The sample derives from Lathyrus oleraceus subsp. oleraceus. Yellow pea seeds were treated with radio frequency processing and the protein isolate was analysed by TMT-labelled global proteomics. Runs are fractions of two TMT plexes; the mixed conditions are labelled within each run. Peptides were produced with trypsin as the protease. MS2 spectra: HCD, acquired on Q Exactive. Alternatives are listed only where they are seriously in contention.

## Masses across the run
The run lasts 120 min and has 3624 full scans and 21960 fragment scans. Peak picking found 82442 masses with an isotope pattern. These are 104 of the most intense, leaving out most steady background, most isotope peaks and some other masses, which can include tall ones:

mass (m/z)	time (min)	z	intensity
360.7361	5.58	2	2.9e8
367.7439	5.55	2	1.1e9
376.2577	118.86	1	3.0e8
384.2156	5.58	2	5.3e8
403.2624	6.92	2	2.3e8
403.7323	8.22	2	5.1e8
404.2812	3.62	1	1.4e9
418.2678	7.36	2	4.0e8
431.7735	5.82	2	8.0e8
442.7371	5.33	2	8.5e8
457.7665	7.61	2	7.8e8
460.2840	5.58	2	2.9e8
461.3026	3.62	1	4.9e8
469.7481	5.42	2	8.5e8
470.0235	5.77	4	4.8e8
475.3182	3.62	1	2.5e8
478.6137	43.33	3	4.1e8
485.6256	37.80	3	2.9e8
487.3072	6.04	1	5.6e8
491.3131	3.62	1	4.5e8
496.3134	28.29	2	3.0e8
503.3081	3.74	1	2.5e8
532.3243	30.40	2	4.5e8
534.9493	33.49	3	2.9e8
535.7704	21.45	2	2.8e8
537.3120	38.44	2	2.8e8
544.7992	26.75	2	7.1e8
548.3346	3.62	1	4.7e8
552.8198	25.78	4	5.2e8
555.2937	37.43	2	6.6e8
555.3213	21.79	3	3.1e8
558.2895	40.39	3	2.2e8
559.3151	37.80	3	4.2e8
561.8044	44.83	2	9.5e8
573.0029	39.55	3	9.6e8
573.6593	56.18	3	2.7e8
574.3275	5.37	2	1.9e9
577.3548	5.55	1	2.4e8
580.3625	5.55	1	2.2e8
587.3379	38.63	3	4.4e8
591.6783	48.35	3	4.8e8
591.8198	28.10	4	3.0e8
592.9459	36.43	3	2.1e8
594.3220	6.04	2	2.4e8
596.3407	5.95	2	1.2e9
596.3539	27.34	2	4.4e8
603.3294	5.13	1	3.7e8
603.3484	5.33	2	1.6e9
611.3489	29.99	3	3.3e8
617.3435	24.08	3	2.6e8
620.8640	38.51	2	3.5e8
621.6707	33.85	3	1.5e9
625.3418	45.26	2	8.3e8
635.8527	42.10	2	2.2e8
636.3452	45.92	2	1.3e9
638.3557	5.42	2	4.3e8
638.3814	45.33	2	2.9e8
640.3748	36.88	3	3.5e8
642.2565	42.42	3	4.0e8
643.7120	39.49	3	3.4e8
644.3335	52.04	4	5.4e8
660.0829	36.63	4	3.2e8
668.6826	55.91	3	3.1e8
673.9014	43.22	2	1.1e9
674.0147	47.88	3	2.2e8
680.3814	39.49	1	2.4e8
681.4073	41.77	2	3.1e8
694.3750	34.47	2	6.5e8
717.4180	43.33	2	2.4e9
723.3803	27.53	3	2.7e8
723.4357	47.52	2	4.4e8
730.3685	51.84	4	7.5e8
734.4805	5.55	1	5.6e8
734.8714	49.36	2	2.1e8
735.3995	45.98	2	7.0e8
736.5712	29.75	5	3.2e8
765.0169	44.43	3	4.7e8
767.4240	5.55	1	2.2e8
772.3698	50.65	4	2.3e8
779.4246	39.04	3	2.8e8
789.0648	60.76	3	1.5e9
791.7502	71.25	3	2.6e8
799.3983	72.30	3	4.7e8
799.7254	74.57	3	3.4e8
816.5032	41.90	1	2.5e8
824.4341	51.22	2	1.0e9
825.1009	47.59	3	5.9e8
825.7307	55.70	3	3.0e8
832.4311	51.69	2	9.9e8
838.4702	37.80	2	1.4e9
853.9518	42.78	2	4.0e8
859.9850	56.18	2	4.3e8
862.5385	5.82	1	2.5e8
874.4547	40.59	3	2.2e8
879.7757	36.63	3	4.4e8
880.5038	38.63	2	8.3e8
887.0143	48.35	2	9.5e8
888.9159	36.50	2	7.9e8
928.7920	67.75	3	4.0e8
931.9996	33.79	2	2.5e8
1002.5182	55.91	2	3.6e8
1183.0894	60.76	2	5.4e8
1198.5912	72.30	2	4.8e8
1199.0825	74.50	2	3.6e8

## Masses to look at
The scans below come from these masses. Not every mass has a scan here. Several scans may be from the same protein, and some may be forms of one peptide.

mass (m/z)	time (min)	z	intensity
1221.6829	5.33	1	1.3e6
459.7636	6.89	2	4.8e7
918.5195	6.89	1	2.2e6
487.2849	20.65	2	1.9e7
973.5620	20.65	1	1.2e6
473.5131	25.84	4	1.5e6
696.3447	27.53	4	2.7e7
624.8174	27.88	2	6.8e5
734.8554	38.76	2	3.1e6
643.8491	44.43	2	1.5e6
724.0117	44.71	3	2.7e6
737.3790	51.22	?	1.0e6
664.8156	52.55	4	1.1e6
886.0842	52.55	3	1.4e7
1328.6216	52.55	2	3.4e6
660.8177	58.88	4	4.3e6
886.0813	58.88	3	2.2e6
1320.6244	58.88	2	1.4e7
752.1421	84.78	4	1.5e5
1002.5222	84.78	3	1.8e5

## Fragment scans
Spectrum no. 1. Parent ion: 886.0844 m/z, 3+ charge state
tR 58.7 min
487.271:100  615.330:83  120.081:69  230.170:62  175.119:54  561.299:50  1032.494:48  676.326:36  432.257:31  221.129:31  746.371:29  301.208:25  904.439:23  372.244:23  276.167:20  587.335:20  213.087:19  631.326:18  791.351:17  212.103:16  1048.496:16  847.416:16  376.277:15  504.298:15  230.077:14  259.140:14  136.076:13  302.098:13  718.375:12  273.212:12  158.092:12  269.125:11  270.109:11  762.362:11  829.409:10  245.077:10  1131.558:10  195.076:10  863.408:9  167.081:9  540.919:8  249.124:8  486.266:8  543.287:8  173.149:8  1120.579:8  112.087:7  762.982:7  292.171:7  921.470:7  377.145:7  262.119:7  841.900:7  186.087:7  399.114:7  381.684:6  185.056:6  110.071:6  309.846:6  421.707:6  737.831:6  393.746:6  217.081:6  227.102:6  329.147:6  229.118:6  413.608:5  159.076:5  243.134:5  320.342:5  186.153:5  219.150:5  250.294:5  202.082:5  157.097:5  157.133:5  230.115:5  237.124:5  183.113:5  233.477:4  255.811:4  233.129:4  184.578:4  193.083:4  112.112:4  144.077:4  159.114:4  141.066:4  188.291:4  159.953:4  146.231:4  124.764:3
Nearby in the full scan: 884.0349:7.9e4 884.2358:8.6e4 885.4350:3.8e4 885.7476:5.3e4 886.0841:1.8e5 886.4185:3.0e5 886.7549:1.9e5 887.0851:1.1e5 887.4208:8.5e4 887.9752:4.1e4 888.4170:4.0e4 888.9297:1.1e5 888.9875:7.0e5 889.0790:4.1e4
Candidate: (+229.16)-AADQM(+15.99)TGQTFNDVGALDDEGVTR - near certain
From: Late embryogenesis abundant protein ECP63-like domain-containing protein (KIW84_062107, A0A9D5A5D8)
Fragment assignments:
y1+	175.119
y2+	276.167
y4+	432.257
y5+	561.299
y6+	676.326
y7+	791.351
y8+	904.439
y10+	1032.494
y11+	1131.558
b1+	301.208
b2+	372.244
b3+	487.271
b4+	615.330
b5+	762.362
b6+	863.408
b8+	1048.496
y1-NH3+	158.092
y2-NH3+	259.140
y5-H2O+	543.287
a1+	273.212
a4+	587.335
int(TG-H2O)	141.066
int(VG)	157.097
int(TG)	159.076
int(GQ)	186.087
int(ND-CO)	202.082
int(QT-H2O)	212.103
int(DE-CO)	217.081
int(TF-CO)	221.129
int(LD)	229.118
int(ND)	230.077
int(QT)	230.115
int(DE)	245.077
int(TF)	249.124
int(FN)	262.119
int(DEG)	302.098
int(NDV)	329.147
int(FND)	377.145
imm. R-NH3	112.087
imm. F	120.081
cleaved tag	230.170

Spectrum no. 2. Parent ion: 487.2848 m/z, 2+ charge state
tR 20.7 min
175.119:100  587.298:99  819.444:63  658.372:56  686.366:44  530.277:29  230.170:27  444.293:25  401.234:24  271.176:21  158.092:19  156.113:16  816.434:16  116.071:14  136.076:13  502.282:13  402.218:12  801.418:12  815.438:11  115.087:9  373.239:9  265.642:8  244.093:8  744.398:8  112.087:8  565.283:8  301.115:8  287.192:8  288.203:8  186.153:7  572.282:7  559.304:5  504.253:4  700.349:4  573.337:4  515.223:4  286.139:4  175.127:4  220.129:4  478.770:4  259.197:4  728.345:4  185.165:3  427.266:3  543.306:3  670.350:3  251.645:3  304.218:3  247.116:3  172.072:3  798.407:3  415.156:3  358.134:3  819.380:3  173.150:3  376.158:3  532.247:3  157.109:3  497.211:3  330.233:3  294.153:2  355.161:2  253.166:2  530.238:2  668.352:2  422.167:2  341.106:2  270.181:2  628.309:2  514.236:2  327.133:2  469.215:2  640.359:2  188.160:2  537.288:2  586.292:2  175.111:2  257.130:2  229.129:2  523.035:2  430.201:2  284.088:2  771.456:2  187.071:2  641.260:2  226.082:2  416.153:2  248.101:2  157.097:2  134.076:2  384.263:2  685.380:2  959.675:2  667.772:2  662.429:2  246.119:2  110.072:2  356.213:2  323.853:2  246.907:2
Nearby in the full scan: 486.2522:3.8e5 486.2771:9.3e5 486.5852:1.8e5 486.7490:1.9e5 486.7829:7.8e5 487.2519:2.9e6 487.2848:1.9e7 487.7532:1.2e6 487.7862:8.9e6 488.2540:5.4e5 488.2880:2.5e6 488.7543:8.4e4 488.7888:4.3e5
Candidate: (+229.16)-GNEGVIR - near certain
From: Late embryogenesis abundant protein ECP63-like domain-containing protein (KIW84_062107, A0A9D5A5D8)
Fragment assignments:
y1+	175.119
y2+	288.203
y4+	444.293
y5+	573.337
b1+	287.192
b2+	401.234
b3+	530.277
b4+	587.298
b5+	686.366
y1-H2O+	157.109
y1-NH3+	158.092
y2-NH3+	271.176
y4-NH3+	427.266
y6-NH3+	670.350
b5-H2O+	668.352
a1+	259.197
a2+	373.239
a3+	502.282
a4+	559.304
a5+	658.372
parent-NH3++	478.770
int(GV)	157.097
int(EG)	187.071
int(NE-H2O)	226.082
int(NE)	244.093
int(GVI)	270.181
int(EGV)	286.139
int(NEG)	301.115
imm. R-NH3	112.087
cleaved tag	230.170

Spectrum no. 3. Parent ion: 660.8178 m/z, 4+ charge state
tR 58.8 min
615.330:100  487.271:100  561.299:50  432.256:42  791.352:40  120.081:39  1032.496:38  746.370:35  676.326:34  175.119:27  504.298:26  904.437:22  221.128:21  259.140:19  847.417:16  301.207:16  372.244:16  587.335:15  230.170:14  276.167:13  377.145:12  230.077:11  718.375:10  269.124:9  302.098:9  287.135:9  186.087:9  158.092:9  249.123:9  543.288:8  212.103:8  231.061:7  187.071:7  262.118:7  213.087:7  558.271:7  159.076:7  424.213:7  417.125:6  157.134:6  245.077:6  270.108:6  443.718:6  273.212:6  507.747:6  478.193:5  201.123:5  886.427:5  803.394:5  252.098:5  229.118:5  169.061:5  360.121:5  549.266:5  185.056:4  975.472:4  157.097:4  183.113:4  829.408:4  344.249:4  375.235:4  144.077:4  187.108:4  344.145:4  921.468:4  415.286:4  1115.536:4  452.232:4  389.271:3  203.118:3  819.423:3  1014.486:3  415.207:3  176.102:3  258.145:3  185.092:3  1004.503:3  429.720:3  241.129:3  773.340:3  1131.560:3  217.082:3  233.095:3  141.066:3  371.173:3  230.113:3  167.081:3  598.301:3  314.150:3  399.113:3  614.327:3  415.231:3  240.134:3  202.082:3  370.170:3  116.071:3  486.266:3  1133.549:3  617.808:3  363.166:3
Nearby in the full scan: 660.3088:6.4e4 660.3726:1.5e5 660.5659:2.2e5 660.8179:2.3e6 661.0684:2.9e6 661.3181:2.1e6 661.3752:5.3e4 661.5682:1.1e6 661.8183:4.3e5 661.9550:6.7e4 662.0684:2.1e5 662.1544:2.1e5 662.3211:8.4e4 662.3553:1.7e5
Compared with scan 1, the neutral mass is about 15.99 Da lighter. Shared peaks include that scan's b4+, y1+, y2+, y4+, y5+, y6+, y7+ and y11+. Moved by the same mass: scan 1's b5+ to 746.370, b6+ to 847.417, b8+ to 1032.496.
Candidate: (+229.16)-AADQMTGQTFNDVGALDDEGVTR - near certain
From: Late embryogenesis abundant protein ECP63-like domain-containing protein (KIW84_062107, A0A9D5A5D8)
Fragment assignments:
y1+	175.119
y2+	276.167
y3+	375.235
y4+	432.256
y5+	561.299
y6+	676.326
y7+	791.352
y9+	975.472
y11+	1131.560
b1+	301.207
b2+	372.244
b3+	487.271
b4+	615.330
b5+	746.370
b6+	847.417
b7+	904.437
b8+	1032.496
b9+	1133.549
y1-NH3+	158.092
y2-NH3+	259.140
y4-NH3+	415.231
y5-H2O+	543.288
y7-H2O+	773.340
y8-H2O++	443.718
y10-H2O++	507.747
b4-NH3+	598.301
b6-H2O+	829.408
b7-H2O+	886.427
b8-H2O+	1014.486
b9-H2O+	1115.536
a1+	273.212
a2+	344.249
a4+	587.335
a5+	718.375
a6+	819.423
a8+	1004.503
int(TG-H2O)	141.066
int(VG)	157.097
int(TG)	159.076
int(VT-H2O)	183.113
int(GQ)	186.087
int(AD)	187.071
int(VT)	201.123
int(ND-CO)	202.082
int(QT-H2O)	212.103
int(DE-CO)	217.082
int(TF-CO)	221.128
int(LD)	229.118
int(ND)	230.077
int(QT)	230.113
int(DD)	231.061
int(MT)	233.095
int(GVT-H2O)	240.134
int(DE)	245.077
int(TF)	249.123
int(GVT)	258.145
int(FN)	262.118
int(TGQ-H2O)	269.124
int(TGQ)	287.135
int(DEG)	302.098
int(LDD)	344.145
int(TFN)	363.166
int(FND)	377.145
int(DDEG)	417.125
int(TFND)	478.193
imm. F	120.081
cleaved tag	230.170

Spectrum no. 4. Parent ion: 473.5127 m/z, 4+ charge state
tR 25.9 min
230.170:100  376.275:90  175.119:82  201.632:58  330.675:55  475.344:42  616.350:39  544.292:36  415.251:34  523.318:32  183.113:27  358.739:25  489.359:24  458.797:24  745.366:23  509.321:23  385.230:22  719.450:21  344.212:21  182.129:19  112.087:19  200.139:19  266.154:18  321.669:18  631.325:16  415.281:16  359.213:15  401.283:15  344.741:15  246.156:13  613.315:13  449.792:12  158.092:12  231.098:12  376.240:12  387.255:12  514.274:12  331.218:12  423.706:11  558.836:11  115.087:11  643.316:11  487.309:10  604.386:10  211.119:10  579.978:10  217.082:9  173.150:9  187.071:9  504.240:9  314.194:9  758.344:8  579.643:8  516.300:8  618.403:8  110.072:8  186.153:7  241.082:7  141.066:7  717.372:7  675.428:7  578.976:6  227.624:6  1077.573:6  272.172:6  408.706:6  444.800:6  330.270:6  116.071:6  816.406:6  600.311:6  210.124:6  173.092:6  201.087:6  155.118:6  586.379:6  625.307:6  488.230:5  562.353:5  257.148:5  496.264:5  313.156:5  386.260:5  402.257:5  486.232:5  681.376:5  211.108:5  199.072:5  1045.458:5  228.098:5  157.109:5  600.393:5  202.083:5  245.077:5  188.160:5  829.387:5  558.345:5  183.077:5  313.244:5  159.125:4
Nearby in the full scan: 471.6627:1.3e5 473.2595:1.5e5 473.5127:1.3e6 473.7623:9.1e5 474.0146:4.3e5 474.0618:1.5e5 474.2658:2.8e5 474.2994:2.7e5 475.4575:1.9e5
Candidate: (+229.16)-EK(+229.16)LSEADEEARR - near certain
From: Late embryogenesis abundant protein ECP63-like domain-containing protein (KIW84_062107, A0A9D5A5D8)
Fragment assignments:
y1+	175.119
y2+	331.218
y3+	402.257
y3++	201.632
y4++	266.154
y5++	330.675
y7++	423.706
y8++	488.230
b1+	359.213
b2++	358.739
b3++	415.281
b4++	458.797
b5++	523.318
b6++	558.836
b7++	616.350
y1-H2O+	157.109
y1-NH3+	158.092
y2-NH3+	314.194
y3-NH3+	385.230
y4-NH3+	514.274
y4-H2O++	257.148
y5-NH3+	643.316
y5-H2O++	321.669
y6-NH3+	758.344
y7-NH3+	829.387
y9-NH3+	1045.458
b4-H2O++	449.792
int(EEAR)	486.232
imm. R-NH3	112.087
cleaved tag	230.170
Likely co-fragmented peptide: (+229.16)-NAESNAEVK(+229.16) [z=3] - y1+ 376.275, b2+ 415.251, y2+ 475.344, b3+ 544.292, y3+ 604.386, b4+ 631.325, y4+ 675.428, b5+ 745.366, b6+ 816.406

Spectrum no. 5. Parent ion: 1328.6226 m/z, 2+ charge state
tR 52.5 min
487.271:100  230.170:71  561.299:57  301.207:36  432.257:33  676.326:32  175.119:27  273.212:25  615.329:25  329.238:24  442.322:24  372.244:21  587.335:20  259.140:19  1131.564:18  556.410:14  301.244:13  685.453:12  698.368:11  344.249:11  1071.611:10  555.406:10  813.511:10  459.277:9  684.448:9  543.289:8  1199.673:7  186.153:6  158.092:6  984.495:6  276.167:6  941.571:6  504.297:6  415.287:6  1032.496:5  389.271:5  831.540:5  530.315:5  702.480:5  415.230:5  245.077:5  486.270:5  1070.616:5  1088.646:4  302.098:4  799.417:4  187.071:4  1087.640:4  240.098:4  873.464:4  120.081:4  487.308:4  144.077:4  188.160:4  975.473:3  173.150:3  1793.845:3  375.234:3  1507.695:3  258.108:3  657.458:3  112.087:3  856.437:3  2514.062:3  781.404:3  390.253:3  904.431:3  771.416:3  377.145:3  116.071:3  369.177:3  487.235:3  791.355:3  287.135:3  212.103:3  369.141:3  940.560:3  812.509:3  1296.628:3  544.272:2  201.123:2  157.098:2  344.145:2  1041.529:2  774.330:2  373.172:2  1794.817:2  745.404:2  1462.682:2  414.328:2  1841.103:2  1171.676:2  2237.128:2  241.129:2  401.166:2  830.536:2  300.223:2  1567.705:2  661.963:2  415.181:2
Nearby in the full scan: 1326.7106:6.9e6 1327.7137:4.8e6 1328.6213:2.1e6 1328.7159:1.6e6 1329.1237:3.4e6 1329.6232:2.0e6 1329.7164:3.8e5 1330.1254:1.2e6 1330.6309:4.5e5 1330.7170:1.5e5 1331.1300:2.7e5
The same neutral mass as scan 1, in a different charge state, but 6 min earlier. Shared peaks include that scan's y2+, y4+, y5+, y6+, y7+, y8+, y10+ and y11+.
Candidate: (+229.16)-AADQM(+15.99)TGQTFNDVGALDDEGVTR - near certain
From: Late embryogenesis abundant protein ECP63-like domain-containing protein (KIW84_062107, A0A9D5A5D8)
Fragment assignments:
y1+	175.119
y2+	276.167
y3+	375.234
y4+	432.257
y5+	561.299
y6+	676.326
y7+	791.355
y8+	904.431
y9+	975.473
y10+	1032.496
y11+	1131.564
y14+	1507.695
y17+	1793.845
b1+	301.207
b2+	372.244
b3+	487.271
b4+	615.329
y1-NH3+	158.092
y2-NH3+	259.140
y4-NH3+	415.230
y5-H2O+	543.289
y5-NH3+	544.272
y7-NH3+	774.330
b5-CH4SO+	698.368
b6-CH4SO+	799.417
b7-CH4SO+	856.437
b8-CH4SO+	984.495
a1+	273.212
a2+	344.249
a3+	459.277
a4+	587.335
parent-CH4SO++	1296.628
int(VG)	157.098
int(AD)	187.071
int(VT)	201.123
int(DE)	245.077
int(TGQ)	287.135
int(DEG)	302.098
int(LDD)	344.145
int(FND)	377.145
int(DEGV)	401.166
int(ALDD)	415.181
imm. R-NH3	112.087
imm. F	120.081
cleaved tag	230.170

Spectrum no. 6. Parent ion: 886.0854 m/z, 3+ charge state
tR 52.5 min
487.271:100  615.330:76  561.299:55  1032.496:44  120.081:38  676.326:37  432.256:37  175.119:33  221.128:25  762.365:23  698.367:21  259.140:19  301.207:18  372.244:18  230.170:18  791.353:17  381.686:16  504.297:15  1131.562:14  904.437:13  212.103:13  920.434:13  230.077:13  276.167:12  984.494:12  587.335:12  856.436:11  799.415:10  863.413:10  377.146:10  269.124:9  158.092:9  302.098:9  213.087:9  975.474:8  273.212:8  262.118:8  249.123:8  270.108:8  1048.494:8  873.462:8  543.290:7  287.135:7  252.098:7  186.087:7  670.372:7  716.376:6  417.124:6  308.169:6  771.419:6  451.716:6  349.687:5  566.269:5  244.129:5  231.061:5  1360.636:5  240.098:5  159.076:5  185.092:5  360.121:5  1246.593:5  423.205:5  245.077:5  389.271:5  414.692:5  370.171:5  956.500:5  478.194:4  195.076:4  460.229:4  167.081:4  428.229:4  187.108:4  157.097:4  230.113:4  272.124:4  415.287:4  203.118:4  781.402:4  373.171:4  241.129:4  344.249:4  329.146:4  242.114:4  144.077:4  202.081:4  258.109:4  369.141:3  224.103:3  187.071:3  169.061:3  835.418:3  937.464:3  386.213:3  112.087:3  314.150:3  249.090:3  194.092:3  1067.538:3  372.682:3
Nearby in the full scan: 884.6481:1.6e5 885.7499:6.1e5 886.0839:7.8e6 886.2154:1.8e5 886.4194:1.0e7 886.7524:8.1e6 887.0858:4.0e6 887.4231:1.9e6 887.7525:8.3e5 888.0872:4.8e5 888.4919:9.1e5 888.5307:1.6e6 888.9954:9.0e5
The same precursor as scan 1, but 6 min earlier. Shared peaks include scan 1's y2+, y4+, y5+, y6+, y7+, y8+, y10+ and y11+.
Candidate: (+229.16)-AADQM(+15.99)TGQTFNDVGALDDEGVTR - near certain
From: Late embryogenesis abundant protein ECP63-like domain-containing protein (KIW84_062107, A0A9D5A5D8)
Fragment assignments:
y1+	175.119
y2+	276.167
y4+	432.256
y5+	561.299
y6+	676.326
y7+	791.353
y8+	904.437
y9+	975.474
y10+	1032.496
y11+	1131.562
y12+	1246.593
y13+	1360.636
b1+	301.207
b2+	372.244
b3+	487.271
b4+	615.330
b5+	762.365
b6+	863.413
b7+	920.434
b8+	1048.494
y1-NH3+	158.092
y2-NH3+	259.140
y5-H2O+	543.290
b5-CH4SO+	698.367
b6-CH4SO+	799.415
b7-CH4SO+	856.436
b8-CH4SO+	984.494
a1+	273.212
a2+	344.249
a4+	587.335
a6+	835.418
int(VG)	157.097
int(TG)	159.076
int(GQ)	186.087
int(AD)	187.071
int(ND-CO)	202.081
int(QT-H2O)	212.103
int(TF-CO)	221.128
int(ND)	230.077
int(QT)	230.113
int(DD)	231.061
int(DE)	245.077
int(M(+15.99)T)	249.090
int(TF)	249.123
int(FN)	262.118
int(TGQ-H2O)	269.124
int(DVG)	272.124
int(TGQ)	287.135
int(DEG)	302.098
int(NDV)	329.146
int(FND)	377.146
int(DDEG)	417.124
int(TFND)	478.194
imm. R-NH3	112.087
imm. F	120.081
cleaved tag	230.170

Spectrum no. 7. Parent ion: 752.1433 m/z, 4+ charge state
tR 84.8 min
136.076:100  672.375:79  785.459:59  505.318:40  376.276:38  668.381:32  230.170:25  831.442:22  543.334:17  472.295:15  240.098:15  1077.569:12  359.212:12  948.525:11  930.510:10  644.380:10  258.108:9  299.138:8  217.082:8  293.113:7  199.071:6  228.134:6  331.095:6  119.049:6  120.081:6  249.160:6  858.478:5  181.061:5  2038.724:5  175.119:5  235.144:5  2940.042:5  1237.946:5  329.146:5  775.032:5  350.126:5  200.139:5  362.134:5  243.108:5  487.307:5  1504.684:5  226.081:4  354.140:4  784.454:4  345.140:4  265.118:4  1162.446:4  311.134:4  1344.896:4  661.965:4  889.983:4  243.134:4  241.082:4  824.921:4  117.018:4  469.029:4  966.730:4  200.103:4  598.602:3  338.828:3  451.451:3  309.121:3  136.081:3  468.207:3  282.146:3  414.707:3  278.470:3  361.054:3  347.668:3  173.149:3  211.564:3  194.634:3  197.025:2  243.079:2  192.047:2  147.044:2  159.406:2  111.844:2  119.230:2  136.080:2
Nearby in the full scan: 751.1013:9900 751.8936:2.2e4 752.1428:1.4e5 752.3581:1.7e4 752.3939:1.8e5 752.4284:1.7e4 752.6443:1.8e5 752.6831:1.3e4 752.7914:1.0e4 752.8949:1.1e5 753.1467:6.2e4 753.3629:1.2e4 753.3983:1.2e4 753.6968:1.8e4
Candidate: (+229.16)-EIAELYESEQNIEQAVVYYEK(+229.16) - near certain
From: Alpha-soluble NSF attachment protein (KIW84_053848, A0A9D4WW82)
Fragment assignments:
y1+	376.276
y2+	505.318
y3+	668.381
y4+	831.442
y5+	930.510
b1+	359.212
b2+	472.295
b3+	543.334
b4+	672.375
b5+	785.459
b6+	948.525
b7+	1077.569
y2-H2O+	487.307
a4+	644.380
int(ES-H2O)	199.071
int(QA)	200.103
int(NI-CO)	200.139
int(ES)	217.082
int(NI)	228.134
int(EQ-H2O)	240.098
int(QN)	243.108
int(EL)	243.134
int(EQ)	258.108
int(YE-CO)	265.118
int(YE)	293.113
int(EQA-H2O)	311.134
int(EQA)	329.146
int(SEQ)	345.140
imm. Y	136.076
cleaved tag	230.170

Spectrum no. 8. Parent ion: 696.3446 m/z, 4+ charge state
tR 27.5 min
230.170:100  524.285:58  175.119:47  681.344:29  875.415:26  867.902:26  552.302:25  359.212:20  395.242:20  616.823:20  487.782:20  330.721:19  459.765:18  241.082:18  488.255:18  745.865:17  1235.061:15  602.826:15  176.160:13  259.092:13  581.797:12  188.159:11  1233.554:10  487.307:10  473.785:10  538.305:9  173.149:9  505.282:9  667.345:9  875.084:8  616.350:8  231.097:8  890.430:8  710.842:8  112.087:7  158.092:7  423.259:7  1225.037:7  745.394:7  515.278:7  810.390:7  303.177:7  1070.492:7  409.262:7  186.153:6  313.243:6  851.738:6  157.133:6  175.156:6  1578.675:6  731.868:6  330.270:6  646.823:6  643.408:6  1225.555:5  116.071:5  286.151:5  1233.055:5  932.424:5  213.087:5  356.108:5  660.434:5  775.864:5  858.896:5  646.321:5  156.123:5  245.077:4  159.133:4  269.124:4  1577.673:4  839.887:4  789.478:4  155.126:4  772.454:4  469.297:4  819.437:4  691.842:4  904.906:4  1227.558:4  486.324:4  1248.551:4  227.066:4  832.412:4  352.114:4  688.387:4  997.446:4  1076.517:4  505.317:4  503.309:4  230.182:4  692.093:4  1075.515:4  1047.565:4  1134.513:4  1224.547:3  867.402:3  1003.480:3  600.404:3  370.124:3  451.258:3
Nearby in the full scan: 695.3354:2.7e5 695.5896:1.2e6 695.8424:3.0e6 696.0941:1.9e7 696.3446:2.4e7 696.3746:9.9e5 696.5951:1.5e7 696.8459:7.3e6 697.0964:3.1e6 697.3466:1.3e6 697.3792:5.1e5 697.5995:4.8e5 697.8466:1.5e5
Candidate: no confident match

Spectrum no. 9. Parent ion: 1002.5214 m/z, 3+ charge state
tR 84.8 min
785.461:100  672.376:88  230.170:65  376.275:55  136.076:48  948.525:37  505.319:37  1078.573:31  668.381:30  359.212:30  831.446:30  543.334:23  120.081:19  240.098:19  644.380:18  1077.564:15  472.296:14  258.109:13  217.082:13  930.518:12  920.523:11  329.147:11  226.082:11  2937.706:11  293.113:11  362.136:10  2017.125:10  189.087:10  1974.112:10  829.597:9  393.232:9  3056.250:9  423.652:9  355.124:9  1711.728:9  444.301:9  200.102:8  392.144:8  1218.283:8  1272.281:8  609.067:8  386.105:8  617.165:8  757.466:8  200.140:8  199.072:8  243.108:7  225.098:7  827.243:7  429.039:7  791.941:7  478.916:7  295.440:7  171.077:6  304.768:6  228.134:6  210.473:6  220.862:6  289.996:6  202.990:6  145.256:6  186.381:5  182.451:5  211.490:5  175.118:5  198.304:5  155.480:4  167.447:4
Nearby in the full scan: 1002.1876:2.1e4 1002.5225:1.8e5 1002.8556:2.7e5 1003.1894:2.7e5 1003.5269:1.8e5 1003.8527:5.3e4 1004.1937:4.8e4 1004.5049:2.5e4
Same neutral mass as scan 7, in a different charge state and at about the same time. Recurring here: that scan's b5+, b6+, b7+, y1+, y2+, y3+, y4+ and y5+.
Candidate: (+229.16)-EIAELYESEQNIEQAVVYYEK(+229.16) - near certain
From: Alpha-soluble NSF attachment protein (KIW84_053848, A0A9D4WW82)
Fragment assignments:
y1+	376.275
y2+	505.319
y3+	668.381
y4+	831.446
y5+	930.518
b1+	359.212
b2+	472.296
b3+	543.334
b4+	672.376
b5+	785.461
b6+	948.525
b7+	1077.564
a2+	444.301
a4+	644.380
a5+	757.466
a6+	920.523
int(ES-CO)	189.087
int(ES-H2O)	199.072
int(QA)	200.102
int(NI-CO)	200.140
int(ES)	217.082
int(NI)	228.134
int(EQ-H2O)	240.098
int(QN)	243.108
int(EQ)	258.109
int(YE)	293.113
int(EQA)	329.147
imm. Y	136.076
cleaved tag	230.170

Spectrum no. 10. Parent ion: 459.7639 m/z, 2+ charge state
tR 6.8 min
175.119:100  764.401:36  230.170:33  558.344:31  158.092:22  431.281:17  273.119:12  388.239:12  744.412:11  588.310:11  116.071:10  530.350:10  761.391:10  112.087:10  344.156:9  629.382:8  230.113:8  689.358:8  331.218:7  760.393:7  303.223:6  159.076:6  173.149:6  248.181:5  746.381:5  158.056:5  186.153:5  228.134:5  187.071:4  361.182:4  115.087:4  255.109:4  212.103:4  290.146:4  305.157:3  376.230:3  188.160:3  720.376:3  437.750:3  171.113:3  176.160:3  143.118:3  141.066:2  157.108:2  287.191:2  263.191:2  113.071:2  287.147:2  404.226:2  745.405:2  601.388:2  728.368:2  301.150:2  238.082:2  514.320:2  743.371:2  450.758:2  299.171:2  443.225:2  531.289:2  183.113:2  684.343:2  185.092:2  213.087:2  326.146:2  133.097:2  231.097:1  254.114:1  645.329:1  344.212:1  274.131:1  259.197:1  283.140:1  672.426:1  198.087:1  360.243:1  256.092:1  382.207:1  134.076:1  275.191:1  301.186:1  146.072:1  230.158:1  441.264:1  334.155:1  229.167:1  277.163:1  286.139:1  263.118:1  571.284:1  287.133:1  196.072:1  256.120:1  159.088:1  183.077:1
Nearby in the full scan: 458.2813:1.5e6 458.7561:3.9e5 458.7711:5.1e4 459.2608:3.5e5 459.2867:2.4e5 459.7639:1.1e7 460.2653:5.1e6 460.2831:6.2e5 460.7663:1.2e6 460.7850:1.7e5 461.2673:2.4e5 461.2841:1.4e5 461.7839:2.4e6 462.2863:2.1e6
Candidate: (+229.16)-TGAVADR - very likely
From: Late embryogenesis abundant protein ECP63-like domain-containing protein (KIW84_062107, A0A9D5A5D8)
Fragment assignments:
y1+	175.119
y2+	290.146
y3+	361.182
y5+	531.289
y6+	588.310
b1+	331.218
b2+	388.239
b4+	558.344
b5+	629.382
b6+	744.412
y1-H2O+	157.108
y1-NH3+	158.092
y2-NH3+	273.119
y3-NH3+	344.156
y4-NH3+	443.225
y6-NH3+	571.284
b3-H2O+	441.264
a1+	303.223
a2+	360.243
a3+	431.281
a4+	530.350
a5+	601.388
parent-H2O++	450.758
int(AV-CO)	143.118
int(AD-CO)	159.076
int(AV)	171.113
int(AD)	187.071
int(GAV)	228.134
int(VAD)	286.139
int(GAVA)	299.171
imm. R-NH3	112.087
cleaved tag	230.170

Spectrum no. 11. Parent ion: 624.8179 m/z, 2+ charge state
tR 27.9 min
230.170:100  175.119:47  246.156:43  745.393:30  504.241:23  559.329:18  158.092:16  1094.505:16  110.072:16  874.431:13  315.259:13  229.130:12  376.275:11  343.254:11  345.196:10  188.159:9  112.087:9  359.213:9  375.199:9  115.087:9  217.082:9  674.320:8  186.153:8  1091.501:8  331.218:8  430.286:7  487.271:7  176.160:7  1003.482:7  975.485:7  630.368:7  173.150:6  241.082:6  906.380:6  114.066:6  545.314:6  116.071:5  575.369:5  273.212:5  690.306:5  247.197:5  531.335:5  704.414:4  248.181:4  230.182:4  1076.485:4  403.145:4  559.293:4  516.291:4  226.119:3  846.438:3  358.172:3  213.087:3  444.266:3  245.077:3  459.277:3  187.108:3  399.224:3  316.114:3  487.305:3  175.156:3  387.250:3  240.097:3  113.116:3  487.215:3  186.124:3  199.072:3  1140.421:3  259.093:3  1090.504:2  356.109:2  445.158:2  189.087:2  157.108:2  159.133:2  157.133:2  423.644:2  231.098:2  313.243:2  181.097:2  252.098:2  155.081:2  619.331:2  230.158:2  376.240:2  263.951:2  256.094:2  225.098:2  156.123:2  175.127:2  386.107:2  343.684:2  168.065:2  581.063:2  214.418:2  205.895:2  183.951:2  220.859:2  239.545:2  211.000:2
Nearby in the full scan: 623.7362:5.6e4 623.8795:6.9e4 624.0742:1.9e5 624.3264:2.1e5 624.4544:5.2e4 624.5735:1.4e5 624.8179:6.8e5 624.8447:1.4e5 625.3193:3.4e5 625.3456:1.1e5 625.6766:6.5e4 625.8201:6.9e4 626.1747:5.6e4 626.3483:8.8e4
Candidate: (+229.16)-LSEADEEAR - near certain
From: Late embryogenesis abundant protein ECP63-like domain-containing protein (KIW84_062107, A0A9D5A5D8)
Fragment assignments:
y1+	175.119
y2+	246.156
y3+	375.199
y4+	504.241
y6+	690.306
y8+	906.380
b1+	343.254
b2+	430.286
b3+	559.329
b4+	630.368
b5+	745.393
b6+	874.431
b7+	1003.482
y1-H2O+	157.108
y1-NH3+	158.092
y2-NH3+	229.130
y3-NH3+	358.172
y4-NH3+	487.215
a1+	315.259
a3+	531.335
a6+	846.438
a7+	975.485
int(EAD)	316.114
int(SEAD)	403.145
int(EADE)	445.158
imm. R-NH3	112.087
cleaved tag	230.170

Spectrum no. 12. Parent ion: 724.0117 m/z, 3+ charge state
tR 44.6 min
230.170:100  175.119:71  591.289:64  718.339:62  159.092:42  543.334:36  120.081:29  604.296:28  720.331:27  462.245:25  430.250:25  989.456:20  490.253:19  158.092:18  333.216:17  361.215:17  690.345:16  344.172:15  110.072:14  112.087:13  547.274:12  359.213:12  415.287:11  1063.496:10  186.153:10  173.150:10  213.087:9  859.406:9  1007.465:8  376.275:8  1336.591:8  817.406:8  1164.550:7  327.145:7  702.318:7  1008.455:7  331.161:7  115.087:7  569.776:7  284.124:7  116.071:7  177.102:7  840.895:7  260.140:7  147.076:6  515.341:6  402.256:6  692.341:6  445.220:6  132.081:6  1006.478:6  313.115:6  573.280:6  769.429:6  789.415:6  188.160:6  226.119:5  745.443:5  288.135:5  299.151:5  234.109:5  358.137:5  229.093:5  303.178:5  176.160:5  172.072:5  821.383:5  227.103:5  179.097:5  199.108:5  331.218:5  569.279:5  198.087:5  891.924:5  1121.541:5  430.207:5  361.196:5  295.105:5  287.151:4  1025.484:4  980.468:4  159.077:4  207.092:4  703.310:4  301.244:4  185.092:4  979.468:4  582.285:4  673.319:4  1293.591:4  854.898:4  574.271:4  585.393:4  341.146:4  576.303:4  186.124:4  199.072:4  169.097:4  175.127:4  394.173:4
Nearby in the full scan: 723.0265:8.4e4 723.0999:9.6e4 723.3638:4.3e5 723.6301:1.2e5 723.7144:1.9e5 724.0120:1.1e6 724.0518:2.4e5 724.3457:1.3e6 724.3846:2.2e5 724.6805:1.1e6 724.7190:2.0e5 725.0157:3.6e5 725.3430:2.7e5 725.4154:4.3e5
Candidate: (+229.16)-MEGGNVGDTGFREETWR - near certain
From: Late embryogenesis abundant protein ECP63-like domain-containing protein (KIW84_062107, A0A9D5A5D8)
Fragment assignments:
y1+	175.119
y2+	361.196
y3+	462.245
y4+	591.289
y5+	720.331
y15++	840.895
b1+	361.215
b2+	490.253
b3+	547.274
b4+	604.296
b5+	718.339
b6+	817.406
b8+	989.456
b14++	854.898
y1-NH3+	158.092
y2-NH3+	344.172
y3-NH3+	445.220
y4-H2O+	573.280
y5-H2O+	702.318
y5-NH3+	703.310
y6-NH3+	859.406
y6-NH3++	430.207
y7-NH3+	1006.478
y8-NH3+	1063.496
y9-NH3+	1164.550
y9-H2O++	582.285
y11-NH3+	1336.591
a1+	333.216
a4+	576.303
a5+	690.345
a6+	789.415
int(TG)	159.077
int(GN)	172.072
int(GGN)	229.093
int(TW-CO)	260.140
int(TW)	288.135
int(EGGN)	358.137
imm. R-NH3	112.087
imm. F	120.081
imm. W	159.092
cleaved tag	230.170

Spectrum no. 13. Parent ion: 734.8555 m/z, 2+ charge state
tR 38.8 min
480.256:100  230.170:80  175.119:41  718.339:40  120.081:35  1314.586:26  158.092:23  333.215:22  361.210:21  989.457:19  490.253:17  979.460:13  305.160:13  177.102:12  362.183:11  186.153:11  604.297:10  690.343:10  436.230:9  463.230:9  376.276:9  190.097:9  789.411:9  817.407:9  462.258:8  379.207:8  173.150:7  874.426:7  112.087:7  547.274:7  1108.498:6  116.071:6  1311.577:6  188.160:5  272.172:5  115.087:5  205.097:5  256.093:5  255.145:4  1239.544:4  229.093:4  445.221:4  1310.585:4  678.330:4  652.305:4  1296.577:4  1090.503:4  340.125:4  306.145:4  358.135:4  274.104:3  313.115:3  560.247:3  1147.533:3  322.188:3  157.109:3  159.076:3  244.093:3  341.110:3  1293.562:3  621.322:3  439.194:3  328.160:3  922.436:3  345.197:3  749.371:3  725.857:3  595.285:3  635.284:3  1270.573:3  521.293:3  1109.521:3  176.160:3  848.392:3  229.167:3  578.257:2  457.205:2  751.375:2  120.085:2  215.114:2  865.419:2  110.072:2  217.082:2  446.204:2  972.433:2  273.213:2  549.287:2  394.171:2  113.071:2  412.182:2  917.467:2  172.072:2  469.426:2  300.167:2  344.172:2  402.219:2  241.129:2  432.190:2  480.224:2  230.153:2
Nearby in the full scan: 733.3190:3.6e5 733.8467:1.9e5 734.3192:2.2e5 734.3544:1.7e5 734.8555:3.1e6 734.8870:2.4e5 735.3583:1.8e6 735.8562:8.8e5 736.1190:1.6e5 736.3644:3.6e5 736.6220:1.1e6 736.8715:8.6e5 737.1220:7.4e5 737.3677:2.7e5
Compared with scan 12, the neutral mass is about 701.32 Da lighter. The peaks in common include scan 12's b1+, b2+, b3+, b4+, b5+, b6+, b8+ and y1+.
Candidate: (+229.16)-MEGGNVGDTGFR - near certain
From: Late embryogenesis abundant protein ECP63-like domain-containing protein (KIW84_062107, A0A9D5A5D8)
Fragment assignments:
y1+	175.119
y2+	322.188
y3+	379.207
y4+	480.256
y5+	595.285
y6+	652.305
y7+	751.375
y8+	865.419
y9+	922.436
y10+	979.460
y11+	1108.498
b1+	361.210
b2+	490.253
b3+	547.274
b4+	604.297
b5+	718.339
b6+	817.407
b7+	874.426
b8+	989.457
b9+	1090.503
b10+	1147.533
y1-H2O+	157.109
y1-NH3+	158.092
y2-NH3+	305.160
y3-NH3+	362.183
y4-NH3+	463.230
y5-NH3+	578.257
y6-NH3+	635.284
y8-NH3+	848.392
b8-NH3+	972.433
a1+	333.215
a2+	462.258
a5+	690.343
a6+	789.411
parent-H2O++	725.857
int(TG)	159.076
int(GN)	172.072
int(GF-CO)	177.102
int(GF)	205.097
int(DT)	217.082
int(GGN)	229.093
int(EGG)	244.093
int(GDT-H2O)	256.093
int(GDT)	274.104
int(TGF)	306.145
int(GGNV)	328.160
int(EGGN)	358.135
imm. R-NH3	112.087
imm. F	120.081
cleaved tag	230.170

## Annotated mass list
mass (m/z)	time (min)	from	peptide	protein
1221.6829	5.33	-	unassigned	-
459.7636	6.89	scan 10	(+229.16)-TGAVADR	Late embryogenesis abundant protein ECP63-like domain-containing protein (A0A9D5A5D8)
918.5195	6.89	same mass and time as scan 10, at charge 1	(+229.16)-TGAVADR	Late embryogenesis abundant protein ECP63-like domain-containing protein (A0A9D5A5D8)
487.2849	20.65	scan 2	(+229.16)-GNEGVIR	Late embryogenesis abundant protein ECP63-like domain-containing protein (A0A9D5A5D8)
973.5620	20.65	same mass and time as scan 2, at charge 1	(+229.16)-GNEGVIR	Late embryogenesis abundant protein ECP63-like domain-containing protein (A0A9D5A5D8)
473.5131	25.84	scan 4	(+229.16)-EK(+229.16)LSEADEEARR	Late embryogenesis abundant protein ECP63-like domain-containing protein (A0A9D5A5D8)
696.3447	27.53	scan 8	unassigned	-
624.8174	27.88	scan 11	(+229.16)-LSEADEEAR	Late embryogenesis abundant protein ECP63-like domain-containing protein (A0A9D5A5D8)
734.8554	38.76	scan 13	(+229.16)-MEGGNVGDTGFR	Late embryogenesis abundant protein ECP63-like domain-containing protein (A0A9D5A5D8)
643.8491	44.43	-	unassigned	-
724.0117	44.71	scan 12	(+229.16)-MEGGNVGDTGFREETWR	Late embryogenesis abundant protein ECP63-like domain-containing protein (A0A9D5A5D8)
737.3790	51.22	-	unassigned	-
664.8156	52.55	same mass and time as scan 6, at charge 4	(+229.16)-AADQM(+15.99)TGQTFNDVGALDDEGVTR	Late embryogenesis abundant protein ECP63-like domain-containing protein (A0A9D5A5D8)
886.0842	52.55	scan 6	(+229.16)-AADQM(+15.99)TGQTFNDVGALDDEGVTR	Late embryogenesis abundant protein ECP63-like domain-containing protein (A0A9D5A5D8)
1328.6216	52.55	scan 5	(+229.16)-AADQM(+15.99)TGQTFNDVGALDDEGVTR	Late embryogenesis abundant protein ECP63-like domain-containing protein (A0A9D5A5D8)
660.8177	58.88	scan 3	(+229.16)-AADQMTGQTFNDVGALDDEGVTR	Late embryogenesis abundant protein ECP63-like domain-containing protein (A0A9D5A5D8)
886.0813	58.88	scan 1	(+229.16)-AADQM(+15.99)TGQTFNDVGALDDEGVTR	Late embryogenesis abundant protein ECP63-like domain-containing protein (A0A9D5A5D8)
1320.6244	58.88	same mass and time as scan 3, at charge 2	(+229.16)-AADQMTGQTFNDVGALDDEGVTR	Late embryogenesis abundant protein ECP63-like domain-containing protein (A0A9D5A5D8)
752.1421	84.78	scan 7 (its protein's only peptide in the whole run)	(+229.16)-EIAELYESEQNIEQAVVYYEK(+229.16)	Alpha-soluble NSF attachment protein (A0A9D4WW82) (rests on one peptide)
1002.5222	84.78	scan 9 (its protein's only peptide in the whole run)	(+229.16)-EIAELYESEQNIEQAVVYYEK(+229.16)	Alpha-soluble NSF attachment protein (A0A9D4WW82) (rests on one peptide)

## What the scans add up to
- Scans 1, 2, 3, 4, 5, 6, 10, 11, 12 and 13: 7 peptides of Late embryogenesis abundant protein ECP63-like domain-containing protein (KIW84_062107, A0A9D5A5D8). These scans cover residues 290-301, 303-319, 321-327, 333-339 and 342-364 of its 373 residues.